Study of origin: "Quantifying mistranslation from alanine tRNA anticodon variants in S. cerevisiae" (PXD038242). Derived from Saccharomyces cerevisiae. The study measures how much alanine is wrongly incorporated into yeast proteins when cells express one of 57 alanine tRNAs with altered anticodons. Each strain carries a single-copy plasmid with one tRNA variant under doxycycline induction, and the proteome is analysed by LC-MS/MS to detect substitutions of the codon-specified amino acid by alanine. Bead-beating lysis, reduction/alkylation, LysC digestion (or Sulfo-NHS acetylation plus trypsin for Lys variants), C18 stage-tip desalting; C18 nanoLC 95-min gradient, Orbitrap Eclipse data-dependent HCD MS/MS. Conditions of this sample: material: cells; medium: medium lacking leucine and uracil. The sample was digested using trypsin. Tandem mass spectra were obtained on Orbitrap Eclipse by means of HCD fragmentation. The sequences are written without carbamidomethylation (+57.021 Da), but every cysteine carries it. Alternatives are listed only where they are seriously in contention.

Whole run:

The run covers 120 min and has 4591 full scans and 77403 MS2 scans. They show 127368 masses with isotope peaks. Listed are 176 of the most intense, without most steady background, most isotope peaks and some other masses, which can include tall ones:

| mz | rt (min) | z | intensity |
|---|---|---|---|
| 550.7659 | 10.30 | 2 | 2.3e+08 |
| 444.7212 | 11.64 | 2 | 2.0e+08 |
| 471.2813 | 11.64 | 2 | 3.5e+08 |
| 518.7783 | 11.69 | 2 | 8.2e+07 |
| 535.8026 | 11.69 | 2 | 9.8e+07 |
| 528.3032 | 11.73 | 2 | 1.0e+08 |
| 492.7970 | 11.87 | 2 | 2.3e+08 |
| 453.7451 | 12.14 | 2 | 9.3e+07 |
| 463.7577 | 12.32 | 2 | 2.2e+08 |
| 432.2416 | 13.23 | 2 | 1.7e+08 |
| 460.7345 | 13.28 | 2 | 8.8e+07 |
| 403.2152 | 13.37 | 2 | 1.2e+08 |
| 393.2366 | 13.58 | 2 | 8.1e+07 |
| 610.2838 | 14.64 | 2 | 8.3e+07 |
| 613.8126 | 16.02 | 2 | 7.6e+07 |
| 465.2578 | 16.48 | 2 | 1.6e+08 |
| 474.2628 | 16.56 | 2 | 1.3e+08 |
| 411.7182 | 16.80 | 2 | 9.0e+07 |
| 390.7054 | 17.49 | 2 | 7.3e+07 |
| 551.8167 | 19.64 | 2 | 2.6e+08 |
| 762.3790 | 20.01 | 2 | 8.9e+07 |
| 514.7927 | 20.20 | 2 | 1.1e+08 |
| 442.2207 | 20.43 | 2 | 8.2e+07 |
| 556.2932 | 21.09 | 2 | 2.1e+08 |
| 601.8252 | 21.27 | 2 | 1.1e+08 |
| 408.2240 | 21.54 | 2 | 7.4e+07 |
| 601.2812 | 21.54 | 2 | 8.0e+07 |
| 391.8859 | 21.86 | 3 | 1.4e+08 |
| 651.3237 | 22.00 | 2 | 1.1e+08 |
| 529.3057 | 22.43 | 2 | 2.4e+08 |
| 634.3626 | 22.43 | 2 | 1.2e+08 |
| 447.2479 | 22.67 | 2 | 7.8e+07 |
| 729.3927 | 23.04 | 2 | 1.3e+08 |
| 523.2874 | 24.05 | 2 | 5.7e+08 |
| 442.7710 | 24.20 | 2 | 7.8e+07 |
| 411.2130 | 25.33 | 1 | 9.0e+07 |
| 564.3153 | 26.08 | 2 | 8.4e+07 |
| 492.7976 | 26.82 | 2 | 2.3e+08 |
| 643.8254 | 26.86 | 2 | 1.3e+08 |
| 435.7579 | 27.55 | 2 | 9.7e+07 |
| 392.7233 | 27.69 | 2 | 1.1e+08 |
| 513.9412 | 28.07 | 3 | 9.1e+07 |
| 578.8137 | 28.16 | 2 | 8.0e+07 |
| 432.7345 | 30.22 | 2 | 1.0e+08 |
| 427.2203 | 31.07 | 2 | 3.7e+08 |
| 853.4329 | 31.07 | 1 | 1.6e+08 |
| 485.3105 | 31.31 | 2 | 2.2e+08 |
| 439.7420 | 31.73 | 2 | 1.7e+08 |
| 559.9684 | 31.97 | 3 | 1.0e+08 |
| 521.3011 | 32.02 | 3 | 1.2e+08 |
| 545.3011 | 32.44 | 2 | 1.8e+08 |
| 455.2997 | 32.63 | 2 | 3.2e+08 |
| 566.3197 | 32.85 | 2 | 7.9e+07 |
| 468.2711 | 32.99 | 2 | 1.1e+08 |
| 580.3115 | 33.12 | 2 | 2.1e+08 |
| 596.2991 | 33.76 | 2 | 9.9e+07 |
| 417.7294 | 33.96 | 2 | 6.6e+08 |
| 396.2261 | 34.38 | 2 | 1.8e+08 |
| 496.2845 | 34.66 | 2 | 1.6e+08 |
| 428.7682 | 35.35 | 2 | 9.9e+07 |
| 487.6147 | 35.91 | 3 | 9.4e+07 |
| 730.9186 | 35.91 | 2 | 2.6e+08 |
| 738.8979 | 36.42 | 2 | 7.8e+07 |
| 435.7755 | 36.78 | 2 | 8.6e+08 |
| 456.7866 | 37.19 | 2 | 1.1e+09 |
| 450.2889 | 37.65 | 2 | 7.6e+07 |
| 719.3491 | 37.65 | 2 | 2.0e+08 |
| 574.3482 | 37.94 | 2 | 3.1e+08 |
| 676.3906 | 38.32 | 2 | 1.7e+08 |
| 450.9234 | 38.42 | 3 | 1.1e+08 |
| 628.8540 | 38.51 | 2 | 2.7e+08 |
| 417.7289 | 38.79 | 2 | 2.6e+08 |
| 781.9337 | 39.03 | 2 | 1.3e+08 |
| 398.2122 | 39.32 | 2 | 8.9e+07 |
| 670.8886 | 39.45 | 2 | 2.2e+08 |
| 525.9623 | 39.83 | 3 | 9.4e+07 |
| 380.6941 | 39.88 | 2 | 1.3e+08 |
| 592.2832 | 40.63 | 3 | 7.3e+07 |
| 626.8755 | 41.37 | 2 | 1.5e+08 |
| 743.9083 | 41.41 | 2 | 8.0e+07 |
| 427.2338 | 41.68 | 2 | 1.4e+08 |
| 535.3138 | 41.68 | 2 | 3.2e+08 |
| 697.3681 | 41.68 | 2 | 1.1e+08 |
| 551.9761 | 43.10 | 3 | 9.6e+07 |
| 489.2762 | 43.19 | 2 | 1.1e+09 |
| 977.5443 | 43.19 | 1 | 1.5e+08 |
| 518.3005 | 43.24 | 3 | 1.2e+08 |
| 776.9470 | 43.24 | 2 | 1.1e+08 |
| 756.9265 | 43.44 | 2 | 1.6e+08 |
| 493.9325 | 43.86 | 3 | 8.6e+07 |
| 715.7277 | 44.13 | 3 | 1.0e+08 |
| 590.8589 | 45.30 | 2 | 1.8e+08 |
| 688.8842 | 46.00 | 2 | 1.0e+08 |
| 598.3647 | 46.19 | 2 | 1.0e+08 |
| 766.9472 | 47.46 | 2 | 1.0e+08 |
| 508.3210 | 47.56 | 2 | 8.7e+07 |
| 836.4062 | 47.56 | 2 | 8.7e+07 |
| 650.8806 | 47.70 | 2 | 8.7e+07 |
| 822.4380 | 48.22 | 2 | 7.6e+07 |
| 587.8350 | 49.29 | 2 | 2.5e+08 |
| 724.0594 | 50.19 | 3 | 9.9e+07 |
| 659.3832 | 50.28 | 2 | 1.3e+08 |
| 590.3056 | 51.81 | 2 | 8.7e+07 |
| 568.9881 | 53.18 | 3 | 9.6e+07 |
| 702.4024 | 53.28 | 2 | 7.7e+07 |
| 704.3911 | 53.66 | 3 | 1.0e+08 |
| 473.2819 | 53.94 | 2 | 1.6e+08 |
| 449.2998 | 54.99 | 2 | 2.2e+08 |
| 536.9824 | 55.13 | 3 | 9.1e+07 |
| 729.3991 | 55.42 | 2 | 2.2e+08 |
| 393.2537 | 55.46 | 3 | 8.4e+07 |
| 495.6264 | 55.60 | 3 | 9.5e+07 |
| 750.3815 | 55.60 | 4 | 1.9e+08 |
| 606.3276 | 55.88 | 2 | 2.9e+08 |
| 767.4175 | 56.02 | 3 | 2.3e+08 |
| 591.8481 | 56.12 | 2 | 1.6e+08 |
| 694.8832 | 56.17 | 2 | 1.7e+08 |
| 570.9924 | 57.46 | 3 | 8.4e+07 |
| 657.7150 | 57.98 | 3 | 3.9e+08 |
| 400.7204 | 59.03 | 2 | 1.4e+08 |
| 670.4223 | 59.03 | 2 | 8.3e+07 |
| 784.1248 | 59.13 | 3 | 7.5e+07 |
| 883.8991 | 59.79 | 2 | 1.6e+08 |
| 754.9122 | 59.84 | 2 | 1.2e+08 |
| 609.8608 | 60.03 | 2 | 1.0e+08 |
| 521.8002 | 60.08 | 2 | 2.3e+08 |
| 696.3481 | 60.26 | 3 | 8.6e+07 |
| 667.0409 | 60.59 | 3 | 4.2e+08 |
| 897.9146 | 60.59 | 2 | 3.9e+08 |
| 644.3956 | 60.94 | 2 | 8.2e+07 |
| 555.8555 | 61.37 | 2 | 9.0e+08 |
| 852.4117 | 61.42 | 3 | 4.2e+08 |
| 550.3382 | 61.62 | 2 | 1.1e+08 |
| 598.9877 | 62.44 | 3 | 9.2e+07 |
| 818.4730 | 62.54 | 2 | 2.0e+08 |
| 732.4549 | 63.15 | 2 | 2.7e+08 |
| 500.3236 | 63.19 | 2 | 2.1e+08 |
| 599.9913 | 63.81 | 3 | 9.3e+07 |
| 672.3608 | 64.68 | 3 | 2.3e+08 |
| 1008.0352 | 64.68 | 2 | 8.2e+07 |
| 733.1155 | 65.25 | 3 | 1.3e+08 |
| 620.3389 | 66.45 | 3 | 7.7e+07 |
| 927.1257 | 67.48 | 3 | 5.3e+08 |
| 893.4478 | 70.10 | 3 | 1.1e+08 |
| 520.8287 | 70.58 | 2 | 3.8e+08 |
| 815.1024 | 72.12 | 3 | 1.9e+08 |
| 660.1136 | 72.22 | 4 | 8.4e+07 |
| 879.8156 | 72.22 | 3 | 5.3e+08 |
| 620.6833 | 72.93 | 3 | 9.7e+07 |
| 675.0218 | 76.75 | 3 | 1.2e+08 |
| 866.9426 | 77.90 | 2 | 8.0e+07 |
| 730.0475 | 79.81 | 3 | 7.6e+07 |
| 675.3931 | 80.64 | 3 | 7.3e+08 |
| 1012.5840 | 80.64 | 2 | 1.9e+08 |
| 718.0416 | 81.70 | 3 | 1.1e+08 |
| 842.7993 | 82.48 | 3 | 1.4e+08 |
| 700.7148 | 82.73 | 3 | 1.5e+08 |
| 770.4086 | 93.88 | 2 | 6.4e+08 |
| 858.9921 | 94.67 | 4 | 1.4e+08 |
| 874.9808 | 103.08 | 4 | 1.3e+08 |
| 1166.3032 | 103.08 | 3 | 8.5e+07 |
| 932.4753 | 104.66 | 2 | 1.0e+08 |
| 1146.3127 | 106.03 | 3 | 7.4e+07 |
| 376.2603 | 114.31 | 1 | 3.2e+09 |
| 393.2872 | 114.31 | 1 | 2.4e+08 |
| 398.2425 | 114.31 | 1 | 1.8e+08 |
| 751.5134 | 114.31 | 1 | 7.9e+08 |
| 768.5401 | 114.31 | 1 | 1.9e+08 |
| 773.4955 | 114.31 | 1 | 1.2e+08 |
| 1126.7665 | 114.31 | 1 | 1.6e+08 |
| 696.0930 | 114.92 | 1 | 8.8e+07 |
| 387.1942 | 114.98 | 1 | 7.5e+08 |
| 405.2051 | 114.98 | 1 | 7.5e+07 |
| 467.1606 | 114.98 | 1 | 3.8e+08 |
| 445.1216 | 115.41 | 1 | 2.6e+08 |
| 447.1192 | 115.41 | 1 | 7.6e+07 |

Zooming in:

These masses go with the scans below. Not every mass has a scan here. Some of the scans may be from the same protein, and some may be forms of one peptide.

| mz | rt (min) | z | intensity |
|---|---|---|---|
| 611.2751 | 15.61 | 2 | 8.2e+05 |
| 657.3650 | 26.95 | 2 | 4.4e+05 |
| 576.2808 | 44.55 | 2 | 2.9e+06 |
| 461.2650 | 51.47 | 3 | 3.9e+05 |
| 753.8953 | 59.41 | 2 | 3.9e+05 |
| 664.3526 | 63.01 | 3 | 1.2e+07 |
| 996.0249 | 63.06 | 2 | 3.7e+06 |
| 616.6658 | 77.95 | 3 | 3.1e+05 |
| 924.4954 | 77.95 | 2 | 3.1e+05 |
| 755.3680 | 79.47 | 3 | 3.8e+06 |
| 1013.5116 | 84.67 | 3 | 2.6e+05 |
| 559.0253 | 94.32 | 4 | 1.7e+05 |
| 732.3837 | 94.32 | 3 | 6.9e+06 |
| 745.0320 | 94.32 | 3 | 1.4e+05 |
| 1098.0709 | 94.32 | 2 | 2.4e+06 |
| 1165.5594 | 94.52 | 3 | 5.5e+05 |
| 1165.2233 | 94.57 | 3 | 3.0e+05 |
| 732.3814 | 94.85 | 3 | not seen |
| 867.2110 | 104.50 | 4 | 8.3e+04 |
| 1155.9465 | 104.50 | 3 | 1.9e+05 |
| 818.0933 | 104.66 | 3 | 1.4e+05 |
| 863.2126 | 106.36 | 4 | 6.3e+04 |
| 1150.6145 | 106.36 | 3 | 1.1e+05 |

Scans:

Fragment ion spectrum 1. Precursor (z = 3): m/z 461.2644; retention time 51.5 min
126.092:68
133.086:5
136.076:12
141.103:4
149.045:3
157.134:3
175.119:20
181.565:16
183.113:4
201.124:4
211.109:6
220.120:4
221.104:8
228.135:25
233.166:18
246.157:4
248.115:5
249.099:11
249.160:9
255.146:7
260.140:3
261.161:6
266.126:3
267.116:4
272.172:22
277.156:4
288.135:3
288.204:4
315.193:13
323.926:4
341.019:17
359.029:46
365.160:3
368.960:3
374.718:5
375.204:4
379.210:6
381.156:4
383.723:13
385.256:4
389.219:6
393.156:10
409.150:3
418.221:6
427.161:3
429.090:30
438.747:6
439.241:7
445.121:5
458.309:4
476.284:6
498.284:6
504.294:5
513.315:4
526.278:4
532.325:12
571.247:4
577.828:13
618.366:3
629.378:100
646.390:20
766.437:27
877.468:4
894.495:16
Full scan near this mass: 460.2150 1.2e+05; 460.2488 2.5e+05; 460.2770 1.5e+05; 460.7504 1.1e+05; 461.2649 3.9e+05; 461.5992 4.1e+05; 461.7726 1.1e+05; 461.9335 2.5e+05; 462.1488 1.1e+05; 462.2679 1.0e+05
Peak identities:
175.119  y1 +R
272.172  y2 +P
385.256  y3 +L
532.325  y4 +F
629.378  y5 +P
315.193  y5++
766.437  y6 +H
383.723  y6++
894.495  y7 +Q
504.294  y8++ +I
577.828  y9++ +F
228.135  b2 +GK(ac)
375.204  b3 +F
255.146  y2-NH3
877.468  y7-NH3
439.241  y7-NH3++
211.109  b2-NH3
233.166  internal FI-CO
261.161  internal FI
266.126  internal QH
379.210  internal IQH
389.219  internal FIQ
526.278  internal FIQH
126.092  imm(K(ac)-NH3)
Matches:
  GK(ac)FIQHPFLPR | secure, 99%
Source protein: Valine--tRNA ligase, mitochondrial (VAS1, P07806)

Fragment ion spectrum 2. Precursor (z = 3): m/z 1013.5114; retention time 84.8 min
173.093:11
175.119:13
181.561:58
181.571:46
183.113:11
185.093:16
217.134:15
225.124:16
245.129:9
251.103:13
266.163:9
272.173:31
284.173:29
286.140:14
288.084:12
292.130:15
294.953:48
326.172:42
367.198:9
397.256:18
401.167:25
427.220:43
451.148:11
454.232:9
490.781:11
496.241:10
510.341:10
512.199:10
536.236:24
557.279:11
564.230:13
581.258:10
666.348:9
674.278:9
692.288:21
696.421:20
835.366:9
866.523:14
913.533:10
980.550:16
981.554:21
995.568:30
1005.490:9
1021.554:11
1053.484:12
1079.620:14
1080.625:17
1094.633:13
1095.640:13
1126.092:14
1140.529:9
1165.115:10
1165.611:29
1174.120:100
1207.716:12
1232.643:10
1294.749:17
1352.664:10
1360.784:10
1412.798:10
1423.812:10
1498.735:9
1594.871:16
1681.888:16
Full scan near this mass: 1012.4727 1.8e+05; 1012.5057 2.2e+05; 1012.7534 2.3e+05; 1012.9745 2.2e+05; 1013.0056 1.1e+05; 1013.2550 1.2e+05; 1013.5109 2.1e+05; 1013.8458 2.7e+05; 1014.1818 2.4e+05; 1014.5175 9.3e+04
Peak identities:
284.173  y2 +HK
397.256  y3 +L
510.341  y4 +I
696.421  y5 +W
866.523  y6 +K(ac)
995.568  y7 +E
1094.633  y8 +V
1207.716  y9 +L
1294.749  y10 +S
1423.812  y11 +E
1594.871  y13 +GN
1681.888  y14 +S
1174.120  y21++
286.140  b3 +LGD
401.167  b4 +D
564.230  b5 +Y
692.288  b6 +Q
266.163  y2-H2O
1165.115  y21-H2O++
1165.611  y21-NH3++
674.278  b6-H2O
536.236  a5
288.084  internal GDD
367.198  internal PPAT
451.148  internal GDDY
496.241  internal PPATE
1095.640  y8 isotope
Matches:
  LGDDYQPPATEGLSGNESLVEK(ac)WILHK | secure, 99%
Source protein: Valine--tRNA ligase, mitochondrial (VAS1, P07806)

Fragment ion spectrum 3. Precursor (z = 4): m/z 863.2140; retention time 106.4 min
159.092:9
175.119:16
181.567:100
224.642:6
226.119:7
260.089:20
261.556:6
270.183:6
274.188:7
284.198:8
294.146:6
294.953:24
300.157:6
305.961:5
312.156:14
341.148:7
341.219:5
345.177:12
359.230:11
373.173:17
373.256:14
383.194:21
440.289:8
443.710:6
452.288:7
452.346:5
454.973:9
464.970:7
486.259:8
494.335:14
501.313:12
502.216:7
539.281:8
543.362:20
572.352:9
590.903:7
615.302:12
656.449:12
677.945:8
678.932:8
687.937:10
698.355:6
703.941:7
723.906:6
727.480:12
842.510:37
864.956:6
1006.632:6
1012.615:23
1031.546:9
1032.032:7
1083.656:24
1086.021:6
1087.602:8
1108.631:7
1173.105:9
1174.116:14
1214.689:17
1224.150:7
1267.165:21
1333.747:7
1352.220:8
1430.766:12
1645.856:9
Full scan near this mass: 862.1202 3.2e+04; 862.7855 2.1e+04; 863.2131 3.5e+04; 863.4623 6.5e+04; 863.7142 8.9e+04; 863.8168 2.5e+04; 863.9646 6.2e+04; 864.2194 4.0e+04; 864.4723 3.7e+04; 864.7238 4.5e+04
Peak identities:
175.119  y1 +R
274.188  y2 +V
373.256  y3 +V
543.362  y4 +K(ac)
656.449  y5 +I
727.480  y6 +A
842.510  y7 +D
1012.615  y8 +K(ac)
1083.656  y9 +A
1214.689  y10 +M
1430.766  y12 +SE
1645.856  y14 +SQ
260.089  b3 +SGD
373.173  b4 +I
486.259  b5 +I
615.302  b6 +E
1108.631  b10
1333.747  b12 +PQ
345.177  a4
300.157  internal DAI
494.335  internal PLLK(ac)
159.092  imm(W)
Matches:
  SGDIIEPLLK(ac)PQWWVSQSEMAK(ac)DAIK(ac)VVR | probable, 85%
Source protein: Valine--tRNA ligase, mitochondrial (VAS1, P07806)

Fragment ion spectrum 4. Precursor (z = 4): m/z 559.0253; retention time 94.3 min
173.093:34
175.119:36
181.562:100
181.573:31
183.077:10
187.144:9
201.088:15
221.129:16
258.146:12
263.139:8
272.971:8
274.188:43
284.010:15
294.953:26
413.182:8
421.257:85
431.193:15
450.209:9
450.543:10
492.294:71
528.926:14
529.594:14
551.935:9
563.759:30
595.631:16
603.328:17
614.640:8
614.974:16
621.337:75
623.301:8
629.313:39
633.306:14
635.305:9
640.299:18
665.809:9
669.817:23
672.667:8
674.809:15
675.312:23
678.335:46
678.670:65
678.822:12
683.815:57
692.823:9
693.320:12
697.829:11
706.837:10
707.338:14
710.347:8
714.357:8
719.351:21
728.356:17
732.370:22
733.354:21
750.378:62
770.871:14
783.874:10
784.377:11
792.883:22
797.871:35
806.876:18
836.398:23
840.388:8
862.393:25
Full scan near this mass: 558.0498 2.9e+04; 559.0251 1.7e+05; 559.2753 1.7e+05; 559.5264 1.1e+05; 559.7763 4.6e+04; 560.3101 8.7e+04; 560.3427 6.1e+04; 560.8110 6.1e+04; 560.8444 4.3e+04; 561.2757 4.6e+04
Peak identities:
175.119  y1 +R
274.188  y2 +V
421.257  y3 +F
492.294  y4 +A
621.337  y5 +E
750.378  y6 +E
623.301  y10++
792.883  y13++ +PEL
528.926  y13+++
836.398  y14++ +S
595.631  y15+++ +L
629.313  y16+++ +T
678.335  y17+++ +F
201.088  b2 +EA
692.823  b12++
806.876  b14++ +VE
603.328  y5-H2O
732.370  y6-H2O
733.354  y6-NH3
783.874  y13-H2O++
784.377  y13-NH3++
183.077  b2-H2O
431.193  b4-H2O
728.356  b7-H2O
640.299  b11-H2O++
683.815  b12-H2O++
797.871  b14-H2O++
862.393  b15-H2O++
173.093  a2
678.670  y17+++ isotope
693.320  b12++ isotope
Matches:
  EAFTLSPELT(ph)KSVEEAFVR | uncertain, 55%
  EAFTLSPELTKS(ph)VEEAFVR | outside chance, 30%
  EAFTLS(ph)PELTKSVEEAFVR | outside chance, 15%
The doubt is over which residue is modified.
Source protein: Valine--tRNA ligase, mitochondrial (VAS1, P07806)

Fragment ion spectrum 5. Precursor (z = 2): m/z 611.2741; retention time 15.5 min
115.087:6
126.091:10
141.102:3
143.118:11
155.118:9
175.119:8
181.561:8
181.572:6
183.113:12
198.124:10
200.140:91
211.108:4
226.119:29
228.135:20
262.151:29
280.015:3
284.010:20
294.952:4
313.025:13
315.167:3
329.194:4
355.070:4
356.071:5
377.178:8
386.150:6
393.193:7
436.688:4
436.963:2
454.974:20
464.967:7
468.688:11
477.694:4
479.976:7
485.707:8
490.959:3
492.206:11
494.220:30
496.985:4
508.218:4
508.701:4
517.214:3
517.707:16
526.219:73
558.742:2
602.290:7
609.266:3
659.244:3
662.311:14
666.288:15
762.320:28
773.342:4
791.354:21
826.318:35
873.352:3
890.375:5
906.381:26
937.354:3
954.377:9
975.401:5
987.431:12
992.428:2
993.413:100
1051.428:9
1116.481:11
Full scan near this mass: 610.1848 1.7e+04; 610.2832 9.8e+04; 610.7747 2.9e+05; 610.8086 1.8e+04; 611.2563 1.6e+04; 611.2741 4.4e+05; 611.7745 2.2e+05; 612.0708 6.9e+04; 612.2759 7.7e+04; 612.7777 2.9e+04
Peak identities:
175.119  y1 +R
393.193  y3 +AM(ox)
508.218  y4 +D
609.266  y5 +T
666.288  y6 +G
826.318  y7 +C
954.377  y8 +Q
477.694  y8++
1051.428  y9 +P
526.219  y9++
329.194  y3-CH4SO
602.290  y6-CH4SO
762.320  y7-CH4SO
890.375  y8-CH4SO
937.354  y8-NH3
468.688  y8-H2O++
987.431  y9-CH4SO
494.220  y9-CH4SO++
517.214  y9-H2O++
517.707  y9-NH3++
143.118  a2
386.150  internal PQC
659.244  internal PQCGTD
Matches:
  GIPQCGTDAM(ox)R | secure, 99%
Source protein: Valine--tRNA ligase, mitochondrial (VAS1, P07806)

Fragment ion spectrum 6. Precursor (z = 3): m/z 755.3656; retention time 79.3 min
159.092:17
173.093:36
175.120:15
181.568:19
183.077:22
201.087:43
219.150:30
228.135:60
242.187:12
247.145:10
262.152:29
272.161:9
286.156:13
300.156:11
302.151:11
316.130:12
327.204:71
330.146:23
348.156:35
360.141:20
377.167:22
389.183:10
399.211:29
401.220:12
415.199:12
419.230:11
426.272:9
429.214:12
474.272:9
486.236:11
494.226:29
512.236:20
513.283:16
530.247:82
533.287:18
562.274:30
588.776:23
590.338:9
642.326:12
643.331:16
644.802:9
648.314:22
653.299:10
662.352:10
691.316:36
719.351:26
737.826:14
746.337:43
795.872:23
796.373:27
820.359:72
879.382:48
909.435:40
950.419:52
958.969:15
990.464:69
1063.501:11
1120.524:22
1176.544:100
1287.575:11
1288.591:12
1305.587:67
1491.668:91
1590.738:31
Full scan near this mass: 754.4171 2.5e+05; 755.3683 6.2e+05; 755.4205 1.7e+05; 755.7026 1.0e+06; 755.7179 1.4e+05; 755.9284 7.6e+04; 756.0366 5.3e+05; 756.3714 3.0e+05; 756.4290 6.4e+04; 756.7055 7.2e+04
Peak identities:
175.120  y1 +R
262.152  y2 +S
399.211  y3 +H
562.274  y4 +Y
691.316  y5 +E
820.359  y6 +E
990.464  y7 +K(ac)
1176.544  y8 +W
588.776  y8++
1305.587  y9 +E
653.299  y9++
1491.668  y10 +W
746.337  y10++
1590.738  y11 +V
795.872  y11++
909.435  y13++ +GK(ac)
958.969  y14++ +V
201.087  b2 +EA
348.156  b3 +F
1287.575  y9-H2O
737.826  y10-NH3++
183.077  b2-H2O
330.146  b3-H2O
429.214  b4-H2O
486.236  b5-H2O
173.093  a2
219.150  internal FV-CO
228.135  internal GK(ac)
247.145  internal FV
272.161  internal K(ac)E-CO
286.156  internal VW
300.156  internal K(ac)E
316.130  internal WE
327.204  internal VGK(ac)
415.199  internal VWE
426.272  internal VGK(ac)V
474.272  internal FVGK(ac)
513.283  internal GK(ac)VW
159.092  imm(W)
796.373  y11++ isotope
Matches:
  EAFVGK(ac)VWEWK(ac)EEYHSR | probable, 90%
Source protein: Valine--tRNA ligase, mitochondrial (VAS1, P07806)

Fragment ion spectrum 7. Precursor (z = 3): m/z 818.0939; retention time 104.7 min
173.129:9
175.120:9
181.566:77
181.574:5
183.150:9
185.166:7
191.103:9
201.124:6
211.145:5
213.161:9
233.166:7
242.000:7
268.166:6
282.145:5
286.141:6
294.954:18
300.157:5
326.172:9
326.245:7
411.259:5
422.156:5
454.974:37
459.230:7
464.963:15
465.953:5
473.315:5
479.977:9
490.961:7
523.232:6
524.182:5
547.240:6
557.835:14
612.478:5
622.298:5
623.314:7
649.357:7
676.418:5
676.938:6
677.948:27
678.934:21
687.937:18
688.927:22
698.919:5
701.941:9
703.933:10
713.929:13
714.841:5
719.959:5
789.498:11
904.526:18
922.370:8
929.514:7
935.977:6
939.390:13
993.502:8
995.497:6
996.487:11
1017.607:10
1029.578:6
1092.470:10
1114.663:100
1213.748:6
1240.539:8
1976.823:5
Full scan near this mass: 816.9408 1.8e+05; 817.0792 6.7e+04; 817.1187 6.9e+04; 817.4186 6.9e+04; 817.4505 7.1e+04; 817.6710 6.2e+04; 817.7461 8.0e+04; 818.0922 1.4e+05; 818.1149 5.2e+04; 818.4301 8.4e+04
Peak identities:
175.120  y1 +R
676.418  y5
789.498  y6 +I
904.526  y7 +D
1017.607  y8 +I
1114.663  y9 +P
557.835  y9++
1213.748  y10 +V
1029.578  y17++
524.182  b4
922.370  b8
1092.470  b9 +K(ac)
326.172  internal PID
Matches:
  YACEPTAEK(ac)FVPIDIFQIIR | secure, 99%
Source protein: Regulatory protein SIR3 (SIR3, P06701)

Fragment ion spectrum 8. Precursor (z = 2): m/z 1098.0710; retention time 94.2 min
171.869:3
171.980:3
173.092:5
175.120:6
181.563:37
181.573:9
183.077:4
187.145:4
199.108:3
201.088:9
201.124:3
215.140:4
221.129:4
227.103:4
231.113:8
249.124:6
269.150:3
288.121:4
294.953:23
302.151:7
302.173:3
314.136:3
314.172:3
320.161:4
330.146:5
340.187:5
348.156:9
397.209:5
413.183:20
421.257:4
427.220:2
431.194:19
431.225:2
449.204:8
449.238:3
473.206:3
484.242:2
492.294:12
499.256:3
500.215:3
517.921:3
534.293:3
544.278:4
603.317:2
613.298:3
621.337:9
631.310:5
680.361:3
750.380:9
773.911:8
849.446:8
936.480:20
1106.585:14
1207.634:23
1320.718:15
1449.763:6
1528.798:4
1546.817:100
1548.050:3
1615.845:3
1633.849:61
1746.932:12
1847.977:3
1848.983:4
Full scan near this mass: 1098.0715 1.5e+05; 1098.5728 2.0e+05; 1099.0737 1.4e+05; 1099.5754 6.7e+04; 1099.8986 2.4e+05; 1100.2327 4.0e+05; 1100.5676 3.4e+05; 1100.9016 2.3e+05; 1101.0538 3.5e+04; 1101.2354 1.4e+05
Peak identities:
175.120  y1 +R
421.257  y3 +FV
492.294  y4 +A
621.337  y5 +E
750.380  y6 +E
849.446  y7 +V
936.480  y8 +S
1106.585  y9 +K(ac)
1207.634  y10 +T
1320.718  y11 +L
1449.763  y12 +E
1546.817  y13 +P
773.911  y13++
1633.849  y14 +S
1746.932  y15 +L
1847.977  y16 +T
201.088  b2 +EA
348.156  b3 +F
449.204  b4 +T
1528.798  y13-H2O
1615.845  y14-H2O
183.077  b2-H2O
330.146  b3-H2O
431.194  b4-H2O
544.278  b5-H2O
631.310  b6-H2O
173.092  a2
320.161  a3
187.145  internal TL-CO
199.108  internal PE-CO
201.124  internal LS
215.140  internal TL
221.129  internal FT-CO
227.103  internal PE
231.113  internal FT-H2O
249.124  internal FT
302.173  internal TLS
314.136  internal SPE
340.187  internal PEL
427.220  internal LSPE
449.238  internal FTLS
1848.983  y16 isotope
Matches:
  EAFTLSPELTK(ac)SVEEAFVR | secure, 99%
Source protein: Valine--tRNA ligase, mitochondrial (VAS1, P07806)

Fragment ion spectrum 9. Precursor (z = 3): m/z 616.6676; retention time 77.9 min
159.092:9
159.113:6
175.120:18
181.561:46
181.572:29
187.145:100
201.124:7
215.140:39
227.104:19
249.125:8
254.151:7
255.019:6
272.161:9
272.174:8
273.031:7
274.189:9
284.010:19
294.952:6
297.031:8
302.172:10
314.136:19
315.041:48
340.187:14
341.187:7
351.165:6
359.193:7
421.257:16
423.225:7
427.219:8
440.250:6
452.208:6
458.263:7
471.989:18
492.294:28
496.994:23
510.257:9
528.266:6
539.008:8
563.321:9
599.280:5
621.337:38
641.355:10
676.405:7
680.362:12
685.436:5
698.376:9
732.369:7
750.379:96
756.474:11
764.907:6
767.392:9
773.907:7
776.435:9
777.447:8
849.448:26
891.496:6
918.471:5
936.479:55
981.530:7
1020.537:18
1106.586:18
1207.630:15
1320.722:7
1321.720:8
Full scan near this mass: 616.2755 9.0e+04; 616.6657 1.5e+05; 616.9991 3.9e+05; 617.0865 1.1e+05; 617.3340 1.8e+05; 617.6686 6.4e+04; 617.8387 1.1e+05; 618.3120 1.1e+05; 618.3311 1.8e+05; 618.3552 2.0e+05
Compared with scan 8, this peptide measures about 347.15 Da lighter. Recurring here: that scan's y5, y6, y7, y8, y9, y10, y11 and y13++.
Peak identities:
175.120  y1 +R
274.189  y2 +V
421.257  y3 +F
492.294  y4 +A
621.337  y5 +E
750.379  y6 +E
849.448  y7 +V
936.479  y8 +S
1106.586  y9 +K(ac)
1207.630  y10 +T
1320.722  y11 +L
773.907  y13++ +PE
215.140  b2 +TL
302.172  b3 +S
528.266  b5 +PE
641.355  b6 +L
732.369  y6-H2O
918.471  y8-H2O
764.907  y13-H2O++
510.257  b5-H2O
981.530  b9-H2O
187.145  a2
201.124  internal LS
227.104  internal PE
254.151  internal TK(ac)-H2O
272.161  internal TK(ac)
314.136  internal SPE
340.187  internal PEL
359.193  internal TK(ac)S
427.219  internal LSPE
458.263  internal TK(ac)SV
698.376  internal PELTK(ac)S
1321.720  y11 isotope
Matches:
  TLSPELTK(ac)SVEEAFVR | secure, 99%
Source protein: Valine--tRNA ligase, mitochondrial (VAS1, P07806)

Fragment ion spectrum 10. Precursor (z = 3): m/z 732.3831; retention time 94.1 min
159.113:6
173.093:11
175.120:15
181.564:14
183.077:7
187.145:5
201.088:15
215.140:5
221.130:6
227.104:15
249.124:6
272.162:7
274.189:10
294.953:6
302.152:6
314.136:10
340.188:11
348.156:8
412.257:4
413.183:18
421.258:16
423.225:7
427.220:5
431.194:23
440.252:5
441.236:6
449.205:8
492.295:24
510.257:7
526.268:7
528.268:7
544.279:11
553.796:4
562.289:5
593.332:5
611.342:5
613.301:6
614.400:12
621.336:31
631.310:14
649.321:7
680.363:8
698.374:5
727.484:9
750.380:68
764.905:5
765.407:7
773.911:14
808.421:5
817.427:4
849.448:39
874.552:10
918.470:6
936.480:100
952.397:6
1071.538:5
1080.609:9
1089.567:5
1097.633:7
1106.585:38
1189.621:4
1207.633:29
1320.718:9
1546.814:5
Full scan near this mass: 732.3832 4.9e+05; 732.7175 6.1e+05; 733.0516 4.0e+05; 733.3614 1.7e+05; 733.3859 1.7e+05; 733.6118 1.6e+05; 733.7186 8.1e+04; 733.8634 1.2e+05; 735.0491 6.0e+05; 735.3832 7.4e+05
The same neutral mass as scan 8, in a different charge state and at about the same time. The peaks in common include that scan's y6, y7, y8, y9, y10, y11, y13 and y13++.
Peak identities:
175.120  y1 +R
274.189  y2 +V
421.258  y3 +F
492.295  y4 +A
621.336  y5 +E
750.380  y6 +E
849.448  y7 +V
936.480  y8 +S
1106.585  y9 +K(ac)
553.796  y9++
1207.633  y10 +T
1320.718  y11 +L
1546.814  y13 +PE
773.911  y13++
817.427  y14++ +S
201.088  b2 +EA
348.156  b3 +F
449.205  b4 +T
562.289  b5 +L
649.321  b6 +S
918.470  y8-H2O
1189.621  y10-H2O
764.905  y13-H2O++
808.421  y14-H2O++
183.077  b2-H2O
431.194  b4-H2O
544.279  b5-H2O
631.310  b6-H2O
1071.538  b10-H2O
173.093  a2
187.145  internal TL-CO
215.140  internal TL
221.130  internal FT-CO
227.104  internal PE
249.124  internal FT
272.162  internal TK(ac)
314.136  internal SPE
340.188  internal PEL
427.220  internal LSPE
441.236  internal PELT
611.342  internal PELTK(ac)
698.374  internal PELTK(ac)S
765.407  y13-H2O++ isotope
Matches:
  EAFTLSPELTK(ac)SVEEAFVR | secure, 99%
Source protein: Valine--tRNA ligase, mitochondrial (VAS1, P07806)

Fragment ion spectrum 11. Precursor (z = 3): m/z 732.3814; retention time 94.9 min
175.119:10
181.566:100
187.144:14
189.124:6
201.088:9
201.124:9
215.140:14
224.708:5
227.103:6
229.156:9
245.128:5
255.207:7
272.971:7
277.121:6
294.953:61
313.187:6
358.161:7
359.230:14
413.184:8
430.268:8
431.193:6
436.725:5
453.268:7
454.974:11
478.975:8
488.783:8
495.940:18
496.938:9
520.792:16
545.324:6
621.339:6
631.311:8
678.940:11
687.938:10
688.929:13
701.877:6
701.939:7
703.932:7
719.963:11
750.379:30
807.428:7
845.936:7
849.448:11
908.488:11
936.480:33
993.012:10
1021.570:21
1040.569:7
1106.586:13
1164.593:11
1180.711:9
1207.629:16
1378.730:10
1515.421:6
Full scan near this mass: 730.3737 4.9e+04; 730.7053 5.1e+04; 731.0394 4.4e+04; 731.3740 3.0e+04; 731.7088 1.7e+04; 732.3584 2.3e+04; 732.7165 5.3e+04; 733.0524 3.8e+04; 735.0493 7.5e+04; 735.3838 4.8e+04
The same neutral mass as scan 8, at another charge. The peaks in common include that scan's b2, y1, y5, y6, y7, y8, y9 and y10.
Peak identities:
175.119  y1 +R
621.339  y5
750.379  y6 +E
849.448  y7 +V
936.480  y8 +S
1106.586  y9 +K(ac)
1207.629  y10 +T
201.088  b2 +EA
431.193  b4-H2O
631.311  b6-H2O
358.161  internal VEE
Matches:
  EAFTLSPELTK(ac)SVEEAFVR | probable, 90%
Source protein: Valine--tRNA ligase, mitochondrial (VAS1, P07806)

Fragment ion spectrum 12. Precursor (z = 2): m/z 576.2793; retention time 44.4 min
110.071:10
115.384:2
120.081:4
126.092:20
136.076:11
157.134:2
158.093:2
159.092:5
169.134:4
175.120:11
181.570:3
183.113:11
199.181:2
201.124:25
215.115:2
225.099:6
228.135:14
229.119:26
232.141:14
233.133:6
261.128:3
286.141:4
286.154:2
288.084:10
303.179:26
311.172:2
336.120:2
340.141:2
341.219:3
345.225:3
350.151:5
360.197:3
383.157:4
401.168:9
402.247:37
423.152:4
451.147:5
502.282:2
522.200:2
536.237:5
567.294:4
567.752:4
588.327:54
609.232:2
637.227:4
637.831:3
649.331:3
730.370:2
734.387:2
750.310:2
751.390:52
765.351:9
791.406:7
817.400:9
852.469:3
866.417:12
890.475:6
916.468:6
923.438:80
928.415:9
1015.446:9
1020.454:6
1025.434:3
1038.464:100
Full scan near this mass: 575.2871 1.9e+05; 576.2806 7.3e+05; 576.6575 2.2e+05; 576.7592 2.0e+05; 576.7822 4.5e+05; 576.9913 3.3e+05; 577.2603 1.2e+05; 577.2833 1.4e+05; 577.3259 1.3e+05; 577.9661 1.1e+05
Peak identities:
175.120  y1 +R
232.141  y2 +G
303.179  y3 +A
402.247  y4 +V
588.327  y5 +W
751.390  y6 +Y
866.417  y7 +D
923.438  y8 +G
1038.464  y9 +D
229.119  b2 +ID
286.141  b3 +G
401.168  b4 +D
750.310  b6 +YW
158.093  y1-NH3
215.115  y2-NH3
286.154  y3-NH3
1020.454  y9-H2O
383.157  b4-H2O
201.124  a2
228.135  internal VAG
288.084  internal DGD
336.120  internal GDY
350.151  internal YW
451.147  internal DGDY
522.200  internal GDYW
136.076  imm(Y)
159.092  imm(W)
Matches:
  IDGDYWVAGR | secure, 99%
Source protein: Valine--tRNA ligase, mitochondrial (VAS1, P07806)

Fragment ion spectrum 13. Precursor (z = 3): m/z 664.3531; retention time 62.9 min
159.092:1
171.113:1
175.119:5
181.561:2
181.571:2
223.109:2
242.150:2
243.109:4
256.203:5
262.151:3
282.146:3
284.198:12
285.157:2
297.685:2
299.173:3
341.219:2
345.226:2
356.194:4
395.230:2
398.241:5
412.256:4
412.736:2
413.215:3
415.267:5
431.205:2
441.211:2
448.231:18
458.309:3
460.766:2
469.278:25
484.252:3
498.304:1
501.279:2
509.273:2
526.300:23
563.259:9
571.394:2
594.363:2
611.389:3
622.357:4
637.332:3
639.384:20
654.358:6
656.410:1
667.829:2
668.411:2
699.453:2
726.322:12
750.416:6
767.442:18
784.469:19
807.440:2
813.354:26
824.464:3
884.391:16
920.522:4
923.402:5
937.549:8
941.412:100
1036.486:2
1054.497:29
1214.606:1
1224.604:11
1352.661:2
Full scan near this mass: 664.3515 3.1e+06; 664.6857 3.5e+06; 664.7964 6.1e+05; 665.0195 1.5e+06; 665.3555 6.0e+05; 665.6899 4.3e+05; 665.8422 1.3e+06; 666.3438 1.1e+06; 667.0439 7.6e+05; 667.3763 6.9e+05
Peak identities:
175.119  y1 +R
262.151  y2 +S
448.231  y3 +W
563.259  y4 +D
726.322  y5 +Y
813.354  y6 +S
884.391  y7 +A
941.412  y8 +G
1054.497  y9 +L
1224.604  y10 +K(ac)
1352.661  y11 +Q
284.198  b2 +IK(ac)
398.241  b3 +N
526.300  b4 +Q
639.384  b5 +I
767.442  b6 +Q
937.549  b7 +K(ac)
469.278  b7++
431.205  y3-NH3
923.402  y8-H2O
1036.486  y9-H2O
667.829  y11-H2O++
509.273  b4-NH3
622.357  b5-NH3
750.416  b6-NH3
920.522  b7-NH3
460.766  b7-NH3++
256.203  a2
498.304  a4
611.389  a5
171.113  internal LG
242.150  internal QI
243.109  internal NQ
285.157  internal K(ac)N
299.173  internal QK(ac)
341.219  internal K(ac)LG
356.194  internal NQI
412.256  internal IQK(ac)
413.215  internal K(ac)NQ
484.252  internal NQIQ
159.092  imm(W)
Matches:
  IK(ac)NQIQK(ac)LGASYDWSR | probable, 90%
Source protein: Valine--tRNA ligase, mitochondrial (VAS1, P07806)

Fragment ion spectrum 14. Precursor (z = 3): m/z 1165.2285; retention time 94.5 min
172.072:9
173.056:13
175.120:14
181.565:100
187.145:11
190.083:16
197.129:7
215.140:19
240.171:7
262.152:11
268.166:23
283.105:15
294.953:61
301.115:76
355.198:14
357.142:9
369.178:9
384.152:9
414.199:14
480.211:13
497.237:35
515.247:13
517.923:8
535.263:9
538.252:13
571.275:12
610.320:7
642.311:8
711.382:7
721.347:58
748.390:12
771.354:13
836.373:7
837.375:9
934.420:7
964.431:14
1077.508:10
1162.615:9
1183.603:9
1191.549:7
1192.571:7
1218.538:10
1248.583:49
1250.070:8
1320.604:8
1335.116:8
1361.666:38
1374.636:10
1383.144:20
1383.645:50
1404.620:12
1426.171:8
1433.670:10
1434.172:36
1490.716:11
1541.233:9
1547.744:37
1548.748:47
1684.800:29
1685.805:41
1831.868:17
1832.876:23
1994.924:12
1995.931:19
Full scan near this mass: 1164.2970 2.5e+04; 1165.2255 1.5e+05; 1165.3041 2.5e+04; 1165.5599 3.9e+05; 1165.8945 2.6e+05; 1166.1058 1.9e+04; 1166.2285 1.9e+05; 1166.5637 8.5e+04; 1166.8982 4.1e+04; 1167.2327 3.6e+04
Peak identities:
175.120  y1 +R
262.152  y2 +S
535.263  y4 +CI
721.347  y5 +W
836.373  y6 +D
964.431  y7 +Q
1077.508  y8 +I
1191.549  y9 +N
1248.583  y10 +G
1361.666  y11 +L
1547.744  y12 +W
1684.800  y13 +H
1831.868  y14 +F
1994.924  y15 +Y
1383.144  y22++
1433.670  y23++ +T
173.056  b2 +DG
301.115  b3 +Q
414.199  b4 +I
515.247  b5 +T
1374.636  y22-NH3++
283.105  b3-H2O
497.237  b5-H2O
610.320  b6-H2O
172.072  internal GN
187.145  internal IT-CO
197.129  internal IT-H2O
215.140  internal IT
240.171  internal PK(ac)-CO
268.166  internal PK(ac)
355.198  internal PK(ac)S
571.275  internal PK(ac)SSE
642.311  internal PK(ac)SSEA
1383.645  y22++ isotope
1548.748  y12 isotope
1685.805  y13 isotope
1832.876  y14 isotope
1995.931  y15 isotope
Matches:
  DGQITITPK(ac)SSEAEYFHWLGNIQDWCISR | secure, 99%
Source protein: Valine--tRNA ligase, mitochondrial (VAS1, P07806)

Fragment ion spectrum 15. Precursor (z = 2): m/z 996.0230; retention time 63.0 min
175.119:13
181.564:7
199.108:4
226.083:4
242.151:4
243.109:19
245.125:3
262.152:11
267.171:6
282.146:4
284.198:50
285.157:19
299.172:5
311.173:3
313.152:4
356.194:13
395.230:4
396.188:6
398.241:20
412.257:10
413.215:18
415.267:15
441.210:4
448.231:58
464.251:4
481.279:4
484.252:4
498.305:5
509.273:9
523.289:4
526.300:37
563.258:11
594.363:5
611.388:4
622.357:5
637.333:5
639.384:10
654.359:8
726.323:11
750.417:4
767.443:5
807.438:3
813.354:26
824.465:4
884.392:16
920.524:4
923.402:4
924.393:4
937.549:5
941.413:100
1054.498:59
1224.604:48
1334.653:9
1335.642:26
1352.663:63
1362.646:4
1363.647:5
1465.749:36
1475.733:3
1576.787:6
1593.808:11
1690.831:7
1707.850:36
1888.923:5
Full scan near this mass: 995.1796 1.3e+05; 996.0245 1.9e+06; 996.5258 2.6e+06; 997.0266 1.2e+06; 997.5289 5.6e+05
Same neutral mass as scan 13, at another charge and at about the same time. Shared peaks include that scan's y4, y5, y6, y7, y8, y9, y10 and y11.
Peak identities:
175.119  y1 +R
262.152  y2 +S
448.231  y3 +W
563.258  y4 +D
726.323  y5 +Y
813.354  y6 +S
884.392  y7 +A
941.413  y8 +G
1054.498  y9 +L
1224.604  y10 +K(ac)
1352.663  y11 +Q
1465.749  y12 +I
1593.808  y13 +Q
1707.850  y14 +N
284.198  b2 +IK(ac)
398.241  b3 +N
526.300  b4 +Q
639.384  b5 +I
767.443  b6 +Q
937.549  b7 +K(ac)
245.125  y2-NH3
923.402  y8-H2O
924.393  y8-NH3
1334.653  y11-H2O
1335.642  y11-NH3
1576.787  y13-NH3
1690.831  y14-NH3
267.171  b2-NH3
509.273  b4-NH3
622.357  b5-NH3
750.417  b6-NH3
920.524  b7-NH3
498.305  a4
611.388  a5
242.151  internal QI
243.109  internal NQ
285.157  internal K(ac)N
299.172  internal QK(ac)
356.194  internal NQI
412.257  internal IQK(ac)
413.215  internal K(ac)NQ
484.252  internal NQIQ
Matches:
  IK(ac)NQIQK(ac)LGASYDWSR | probable, 90%
Source protein: Valine--tRNA ligase, mitochondrial (VAS1, P07806)

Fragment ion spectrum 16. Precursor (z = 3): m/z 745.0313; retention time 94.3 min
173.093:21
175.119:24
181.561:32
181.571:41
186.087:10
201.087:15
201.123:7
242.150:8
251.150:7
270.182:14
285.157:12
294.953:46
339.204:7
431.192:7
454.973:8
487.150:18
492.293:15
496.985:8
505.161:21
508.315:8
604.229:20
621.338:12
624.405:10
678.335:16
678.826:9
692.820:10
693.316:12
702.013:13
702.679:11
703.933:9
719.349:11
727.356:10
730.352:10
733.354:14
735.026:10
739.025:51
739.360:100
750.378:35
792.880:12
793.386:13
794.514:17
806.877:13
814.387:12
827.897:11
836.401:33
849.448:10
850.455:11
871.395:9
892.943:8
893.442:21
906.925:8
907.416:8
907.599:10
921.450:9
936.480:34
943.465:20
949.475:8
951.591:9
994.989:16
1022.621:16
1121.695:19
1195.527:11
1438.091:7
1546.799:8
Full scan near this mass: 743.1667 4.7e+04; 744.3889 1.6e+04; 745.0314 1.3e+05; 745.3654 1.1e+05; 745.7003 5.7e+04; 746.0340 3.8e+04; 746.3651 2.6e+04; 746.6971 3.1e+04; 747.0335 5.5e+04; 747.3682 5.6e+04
Relative to scan 10, this peptide measures about 37.94 Da heavier. The peaks in common include scan 10's b2, y1, y4, y5, y6, y7 and y8. Moved by the same mass, divided by the ion's charge: that scan's y13++ to 792.880, y14++ to 836.401.
Peak identities:
175.119  y1 +R
492.293  y4 +AFV
621.338  y5 +E
750.378  y6 +E
849.448  y7 +V
936.480  y8 +S
792.880  y13++
836.401  y14++ +S
892.943  y15++ +L
943.465  y16++ +T
678.335  y17+++ +F
702.013  y18+++ +A
201.087  b2 +EA
692.820  b12++
806.877  b14++ +VE
871.395  b15++ +E
906.925  b16++ +A
733.354  y6-NH3
827.897  y14-NH3++
431.192  b4-H2O
173.093  a2
739.025  precursor-H2O+++
739.360  precursor-NH3+++
201.123  internal LS
693.316  b12++ isotope
793.386  y13++ isotope
850.455  y7 isotope
Matches:
  EAFTLSPELT(ph)KSVEEAFVR | favoured, 70%
  EAFTLS(ph)PELTKSVEEAFVR | outside chance, 25%
The doubt is over which residue is modified.
Source protein: Valine--tRNA ligase, mitochondrial (VAS1, P07806)

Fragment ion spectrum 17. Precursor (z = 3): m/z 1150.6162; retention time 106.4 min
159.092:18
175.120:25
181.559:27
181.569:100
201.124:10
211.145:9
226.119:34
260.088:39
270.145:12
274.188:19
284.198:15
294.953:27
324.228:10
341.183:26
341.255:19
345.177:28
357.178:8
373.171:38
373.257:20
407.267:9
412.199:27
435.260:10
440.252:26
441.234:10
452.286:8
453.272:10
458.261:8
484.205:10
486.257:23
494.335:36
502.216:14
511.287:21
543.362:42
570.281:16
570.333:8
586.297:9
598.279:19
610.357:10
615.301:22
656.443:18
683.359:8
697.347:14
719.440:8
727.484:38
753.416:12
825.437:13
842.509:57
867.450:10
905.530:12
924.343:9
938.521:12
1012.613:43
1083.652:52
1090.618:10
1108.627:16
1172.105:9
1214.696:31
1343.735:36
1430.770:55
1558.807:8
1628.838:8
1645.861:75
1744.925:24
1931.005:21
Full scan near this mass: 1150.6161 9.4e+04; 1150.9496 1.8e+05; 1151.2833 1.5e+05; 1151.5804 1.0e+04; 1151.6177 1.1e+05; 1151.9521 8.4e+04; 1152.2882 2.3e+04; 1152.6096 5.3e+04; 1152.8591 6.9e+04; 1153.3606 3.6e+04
The same neutral mass as scan 3, in a different charge state and at about the same time. Recurring here: scan 3's y5, y6, y7, y8, y9, y10, y12 and y14.
Peak identities:
175.120  y1 +R
274.188  y2 +V
373.257  y3 +V
543.362  y4 +K(ac)
656.443  y5 +I
727.484  y6 +A
842.509  y7 +D
1012.613  y8 +K(ac)
1083.652  y9 +A
1214.696  y10 +M
1343.735  y11 +E
1430.770  y12 +S
1645.861  y14 +SQ
1744.925  y15 +V
1931.005  y16 +W
260.088  b3 +SGD
373.171  b4 +I
486.257  b5 +I
615.301  b6 +E
825.437  b8 +PL
938.521  b9 +L
1108.627  b10 +K(ac)
1628.838  y14-NH3
1090.618  b10-H2O
345.177  a4
458.261  a5
211.145  internal PL
226.119  internal PQ
284.198  internal LK(ac)
324.228  internal PLL
357.178  internal AK(ac)D
412.199  internal PQW
453.272  internal IIEP
494.335  internal PLLK(ac)
598.279  internal PQWW
697.347  internal PQWWV
159.092  imm(W)
Matches:
  SGDIIEPLLK(ac)PQWWVSQSEMAK(ac)DAIK(ac)VVR | probable, 90%
Source protein: Valine--tRNA ligase, mitochondrial (VAS1, P07806)

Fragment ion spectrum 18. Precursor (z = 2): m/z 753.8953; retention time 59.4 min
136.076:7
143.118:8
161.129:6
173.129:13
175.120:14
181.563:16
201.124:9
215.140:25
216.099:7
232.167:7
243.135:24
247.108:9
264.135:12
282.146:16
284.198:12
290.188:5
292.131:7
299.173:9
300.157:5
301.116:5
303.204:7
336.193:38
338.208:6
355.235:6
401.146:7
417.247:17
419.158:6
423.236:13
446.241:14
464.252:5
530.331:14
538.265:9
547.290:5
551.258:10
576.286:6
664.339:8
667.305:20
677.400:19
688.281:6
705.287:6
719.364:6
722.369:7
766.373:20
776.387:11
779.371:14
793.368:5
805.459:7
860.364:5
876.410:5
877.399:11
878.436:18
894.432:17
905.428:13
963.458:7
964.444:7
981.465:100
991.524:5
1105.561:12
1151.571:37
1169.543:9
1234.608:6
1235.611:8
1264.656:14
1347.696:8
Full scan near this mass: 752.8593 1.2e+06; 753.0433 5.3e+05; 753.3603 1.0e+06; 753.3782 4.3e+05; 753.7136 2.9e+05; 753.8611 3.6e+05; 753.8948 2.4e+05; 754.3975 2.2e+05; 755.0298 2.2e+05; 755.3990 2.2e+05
Peak identities:
175.120  y1 +R
423.236  y3 +FT
538.265  y4 +D
667.305  y5 +E
766.373  y6 +V
894.432  y7 +Q
981.465  y8 +S
1151.571  y9 +K(ac)
576.286  y9++
1264.656  y10 +L
243.135  b2 +EL
877.399  y7-NH3
963.458  y8-H2O
964.444  y8-NH3
338.208  b3-H2O
215.140  a2
216.099  internal SQ
284.198  internal LK(ac)
143.118  imm(K(ac))
Matches:
  ELLK(ac)SQVEDFTR | secure, 99%
Source protein: Regulatory protein SIR3 (SIR3, P06701)

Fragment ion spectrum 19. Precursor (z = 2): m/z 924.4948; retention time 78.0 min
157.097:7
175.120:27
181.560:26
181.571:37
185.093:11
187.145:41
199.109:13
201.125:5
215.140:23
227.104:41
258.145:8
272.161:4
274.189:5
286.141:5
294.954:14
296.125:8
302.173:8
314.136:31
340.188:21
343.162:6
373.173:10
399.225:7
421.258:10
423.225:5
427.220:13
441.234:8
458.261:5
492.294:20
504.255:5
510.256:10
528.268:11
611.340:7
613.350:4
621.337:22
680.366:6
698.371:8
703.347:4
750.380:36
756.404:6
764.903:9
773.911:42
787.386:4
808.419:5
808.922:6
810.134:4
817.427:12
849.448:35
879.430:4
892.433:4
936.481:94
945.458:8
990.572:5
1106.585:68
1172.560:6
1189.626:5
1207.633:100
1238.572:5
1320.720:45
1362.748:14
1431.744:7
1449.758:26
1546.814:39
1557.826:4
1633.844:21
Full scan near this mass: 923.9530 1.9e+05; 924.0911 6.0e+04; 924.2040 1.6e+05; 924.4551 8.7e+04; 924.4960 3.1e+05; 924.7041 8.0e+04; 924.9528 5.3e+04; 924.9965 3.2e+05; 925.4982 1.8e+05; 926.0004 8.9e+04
Same neutral mass as scan 9, in a different charge state and at about the same time. Shared peaks include scan 9's y5, y6, y7, y8, y9, y10, y11 and y13++.
Peak identities:
175.120  y1 +R
274.189  y2 +V
421.258  y3 +F
492.294  y4 +A
621.337  y5 +E
750.380  y6 +E
849.448  y7 +V
936.481  y8 +S
1106.585  y9 +K(ac)
1207.633  y10 +T
1320.720  y11 +L
1449.758  y12 +E
1546.814  y13 +P
773.911  y13++
1633.844  y14 +S
817.427  y14++
215.140  b2 +TL
302.173  b3 +S
399.225  b4 +P
528.268  b5 +E
1189.626  y10-H2O
1431.744  y12-H2O
764.903  y13-H2O++
808.419  y14-H2O++
510.256  b5-H2O
187.145  a2
157.097  internal SP-CO
185.093  internal SP
199.109  internal PE-CO
201.125  internal LS
227.104  internal PE
258.145  internal K(ac)S
272.161  internal TK(ac)
296.125  internal SPE-H2O
314.136  internal SPE
340.188  internal PEL
427.220  internal LSPE
441.234  internal PELT
458.261  internal TK(ac)SV
611.340  internal PELTK(ac)
698.371  internal PELTK(ac)S
808.922  y14-H2O++ isotope
Matches:
  TLSPELTK(ac)SVEEAFVR | secure, 99%
Source protein: Valine--tRNA ligase, mitochondrial (VAS1, P07806)

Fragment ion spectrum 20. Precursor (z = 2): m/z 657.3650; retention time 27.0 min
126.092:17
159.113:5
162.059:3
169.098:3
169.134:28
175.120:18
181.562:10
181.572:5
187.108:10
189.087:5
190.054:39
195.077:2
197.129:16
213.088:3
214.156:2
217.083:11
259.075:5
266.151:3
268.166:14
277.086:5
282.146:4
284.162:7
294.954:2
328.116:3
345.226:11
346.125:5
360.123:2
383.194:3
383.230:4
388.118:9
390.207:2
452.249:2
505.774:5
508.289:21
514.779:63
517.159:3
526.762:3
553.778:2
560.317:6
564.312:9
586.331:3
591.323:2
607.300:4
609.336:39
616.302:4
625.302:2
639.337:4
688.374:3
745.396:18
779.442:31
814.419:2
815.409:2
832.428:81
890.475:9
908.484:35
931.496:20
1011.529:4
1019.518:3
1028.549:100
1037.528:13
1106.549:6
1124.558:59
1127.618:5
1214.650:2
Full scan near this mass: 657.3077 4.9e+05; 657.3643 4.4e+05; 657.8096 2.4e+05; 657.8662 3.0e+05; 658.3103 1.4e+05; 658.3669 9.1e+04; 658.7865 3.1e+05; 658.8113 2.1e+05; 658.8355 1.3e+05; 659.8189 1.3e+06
Peak identities:
175.120  y1 +R
390.207  y3 +TN
560.317  y4 +K(ac)
688.374  y5 +Q
745.396  y6 +G
832.428  y7 +S
931.496  y8 +V
1028.549  y9 +P
514.779  y9++
1127.618  y10 +V
564.312  y10++
1214.650  y11 +S
187.108  b2 +VS
383.230  b4 +VP
814.419  y7-H2O
815.409  y7-NH3
1011.529  y9-NH3
505.774  y9-H2O++
169.098  b2-H2O
268.166  b3-H2O
159.113  a2
169.134  internal VP-CO
197.129  internal VP
266.151  internal SVP-H2O
284.162  internal SVP
126.092  imm(K(ac)-NH3)
Matches:
  VSVPVSGQK(ac)TNR | secure, 99%
Source protein: Regulatory protein SIR3 (SIR3, P06701)

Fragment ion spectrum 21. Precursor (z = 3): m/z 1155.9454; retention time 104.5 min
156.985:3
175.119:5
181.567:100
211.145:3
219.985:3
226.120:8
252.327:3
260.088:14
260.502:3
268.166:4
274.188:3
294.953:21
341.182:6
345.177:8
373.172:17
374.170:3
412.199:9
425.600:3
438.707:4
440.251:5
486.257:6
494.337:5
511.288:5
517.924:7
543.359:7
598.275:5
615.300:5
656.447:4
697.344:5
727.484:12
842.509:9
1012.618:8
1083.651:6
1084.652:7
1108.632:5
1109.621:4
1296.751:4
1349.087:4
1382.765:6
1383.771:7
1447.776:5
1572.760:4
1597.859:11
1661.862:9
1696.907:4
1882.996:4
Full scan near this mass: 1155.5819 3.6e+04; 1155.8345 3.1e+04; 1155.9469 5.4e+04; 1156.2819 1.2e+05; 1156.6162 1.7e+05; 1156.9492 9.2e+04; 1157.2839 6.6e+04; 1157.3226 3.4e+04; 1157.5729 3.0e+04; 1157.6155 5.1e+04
Against scan 3, this peptide measures about 15.99 Da heavier. The peaks in common include scan 3's y1, y2, y4, y5, y6, y7, y8 and y9. Moved by the same mass: scan 3's y14 to 1661.862.
Peak identities:
175.119  y1 +R
274.188  y2 +V
543.359  y4 +K(ac)V
656.447  y5 +I
727.484  y6 +A
842.509  y7 +D
1012.618  y8 +K(ac)
1083.651  y9 +A
1661.862  y14
260.088  b3 +SGD
373.172  b4 +I
486.257  b5 +I
615.300  b6 +E
1108.632  b10
1382.765  y12-CH4SO
1597.859  y14-CH4SO
1882.996  y16-CH4SO
345.177  a4
412.199  internal PQW
494.337  internal PLLK(ac)
598.275  internal PQWW
697.344  internal PQWWV
1084.652  y9 isotope
1383.771  y12-CH4SO isotope
Matches:
  SGDIIEPLLK(ac)PQWWVSQSEM(ox)AK(ac)DAIK(ac)VVR | probable, 85%
Source protein: Valine--tRNA ligase, mitochondrial (VAS1, P07806)

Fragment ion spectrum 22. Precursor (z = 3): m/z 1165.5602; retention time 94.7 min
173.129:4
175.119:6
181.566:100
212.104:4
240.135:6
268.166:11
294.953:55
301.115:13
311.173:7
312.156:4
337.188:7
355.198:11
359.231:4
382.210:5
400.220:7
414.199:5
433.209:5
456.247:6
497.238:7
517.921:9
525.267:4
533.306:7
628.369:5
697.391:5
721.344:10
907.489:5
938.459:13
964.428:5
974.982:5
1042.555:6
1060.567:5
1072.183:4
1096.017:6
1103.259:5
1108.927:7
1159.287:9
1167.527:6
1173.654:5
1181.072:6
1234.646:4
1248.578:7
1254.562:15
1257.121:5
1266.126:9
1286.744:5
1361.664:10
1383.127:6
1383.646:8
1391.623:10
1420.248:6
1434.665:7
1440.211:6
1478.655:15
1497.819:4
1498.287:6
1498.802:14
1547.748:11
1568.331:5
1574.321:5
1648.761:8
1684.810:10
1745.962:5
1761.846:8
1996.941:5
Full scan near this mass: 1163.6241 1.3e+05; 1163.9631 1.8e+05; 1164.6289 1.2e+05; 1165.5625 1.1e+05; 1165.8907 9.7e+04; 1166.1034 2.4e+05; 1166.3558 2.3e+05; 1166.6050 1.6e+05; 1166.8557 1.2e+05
Peak identities:
175.119  y1 +R
721.344  y5
964.428  y7 +QD
1248.578  y10 +GNI
1361.664  y11 +L
1547.748  y12 +W
1684.810  y13 +H
1383.127  y22++
301.115  b3 +DGQ
414.199  b4 +I
497.238  b5-H2O
1257.121  b22-NH3++
Matches:
  DGQITITPK(ac)SSEAEYFHWLGNIQDWCISR as its M+1 isotope | probable, 90%
Source protein: Valine--tRNA ligase, mitochondrial (VAS1, P07806)

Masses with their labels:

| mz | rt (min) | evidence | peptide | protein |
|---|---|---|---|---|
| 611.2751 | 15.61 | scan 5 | GIPQCGTDAM(ox)R | VAS1 |
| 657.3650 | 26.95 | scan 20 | VSVPVSGQK(ac)TNR | SIR3 |
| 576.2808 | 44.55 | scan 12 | IDGDYWVAGR | VAS1 |
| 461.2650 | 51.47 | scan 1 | GK(ac)FIQHPFLPR | VAS1 |
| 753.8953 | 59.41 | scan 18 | ELLK(ac)SQVEDFTR | SIR3 |
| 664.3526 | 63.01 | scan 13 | IK(ac)NQIQK(ac)LGASYDWSR | VAS1 |
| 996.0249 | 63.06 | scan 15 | IK(ac)NQIQK(ac)LGASYDWSR | VAS1 |
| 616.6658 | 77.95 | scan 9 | TLSPELTK(ac)SVEEAFVR | VAS1 |
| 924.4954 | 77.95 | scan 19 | TLSPELTK(ac)SVEEAFVR | VAS1 |
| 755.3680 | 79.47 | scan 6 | EAFVGK(ac)VWEWK(ac)EEYHSR | VAS1 |
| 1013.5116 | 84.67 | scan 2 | LGDDYQPPATEGLSGNESLVEK(ac)WILHK | VAS1 |
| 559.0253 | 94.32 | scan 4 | EAFTLSPELT(ph)KSVEEAFVR (site uncertain) | VAS1 |
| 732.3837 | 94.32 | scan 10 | EAFTLSPELTK(ac)SVEEAFVR | VAS1 |
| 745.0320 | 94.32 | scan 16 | EAFTLSPELT(ph)KSVEEAFVR (site uncertain) | VAS1 |
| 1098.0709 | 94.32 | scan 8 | EAFTLSPELTK(ac)SVEEAFVR | VAS1 |
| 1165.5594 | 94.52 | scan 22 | DGQITITPK(ac)SSEAEYFHWLGNIQDWCISR as its M+1 isotope | VAS1 |
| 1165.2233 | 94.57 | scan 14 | DGQITITPK(ac)SSEAEYFHWLGNIQDWCISR | VAS1 |
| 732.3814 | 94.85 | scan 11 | EAFTLSPELTK(ac)SVEEAFVR | VAS1 |
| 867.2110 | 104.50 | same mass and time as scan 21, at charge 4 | SGDIIEPLLK(ac)PQWWVSQSEM(ox)AK(ac)DAIK(ac)VVR | VAS1 |
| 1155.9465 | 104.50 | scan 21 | SGDIIEPLLK(ac)PQWWVSQSEM(ox)AK(ac)DAIK(ac)VVR | VAS1 |
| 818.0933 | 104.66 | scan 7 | YACEPTAEK(ac)FVPIDIFQIIR | SIR3 |
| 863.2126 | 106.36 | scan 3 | SGDIIEPLLK(ac)PQWWVSQSEMAK(ac)DAIK(ac)VVR | VAS1 |
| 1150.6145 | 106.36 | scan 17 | SGDIIEPLLK(ac)PQWWVSQSEMAK(ac)DAIK(ac)VVR | VAS1 |

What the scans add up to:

- Scans 1, 2, 3, 4, 5, 6, 8, 9, 10, 11, 12, 13, 14, 15, 16, 17, 19, 21 and 22: 10 peptides of Valine--tRNA ligase, mitochondrial (VAS1, P07806). These scans cover residues 256-307, 405-415, 512-569, 592-601, 754-764 and 805-831 of its 1104 residues.
- Scans 7, 18 and 20: 3 peptides of Regulatory protein SIR3 (SIR3, P06701). These scans cover residues 175-194, 211-222 and 547-558 of its 978 residues.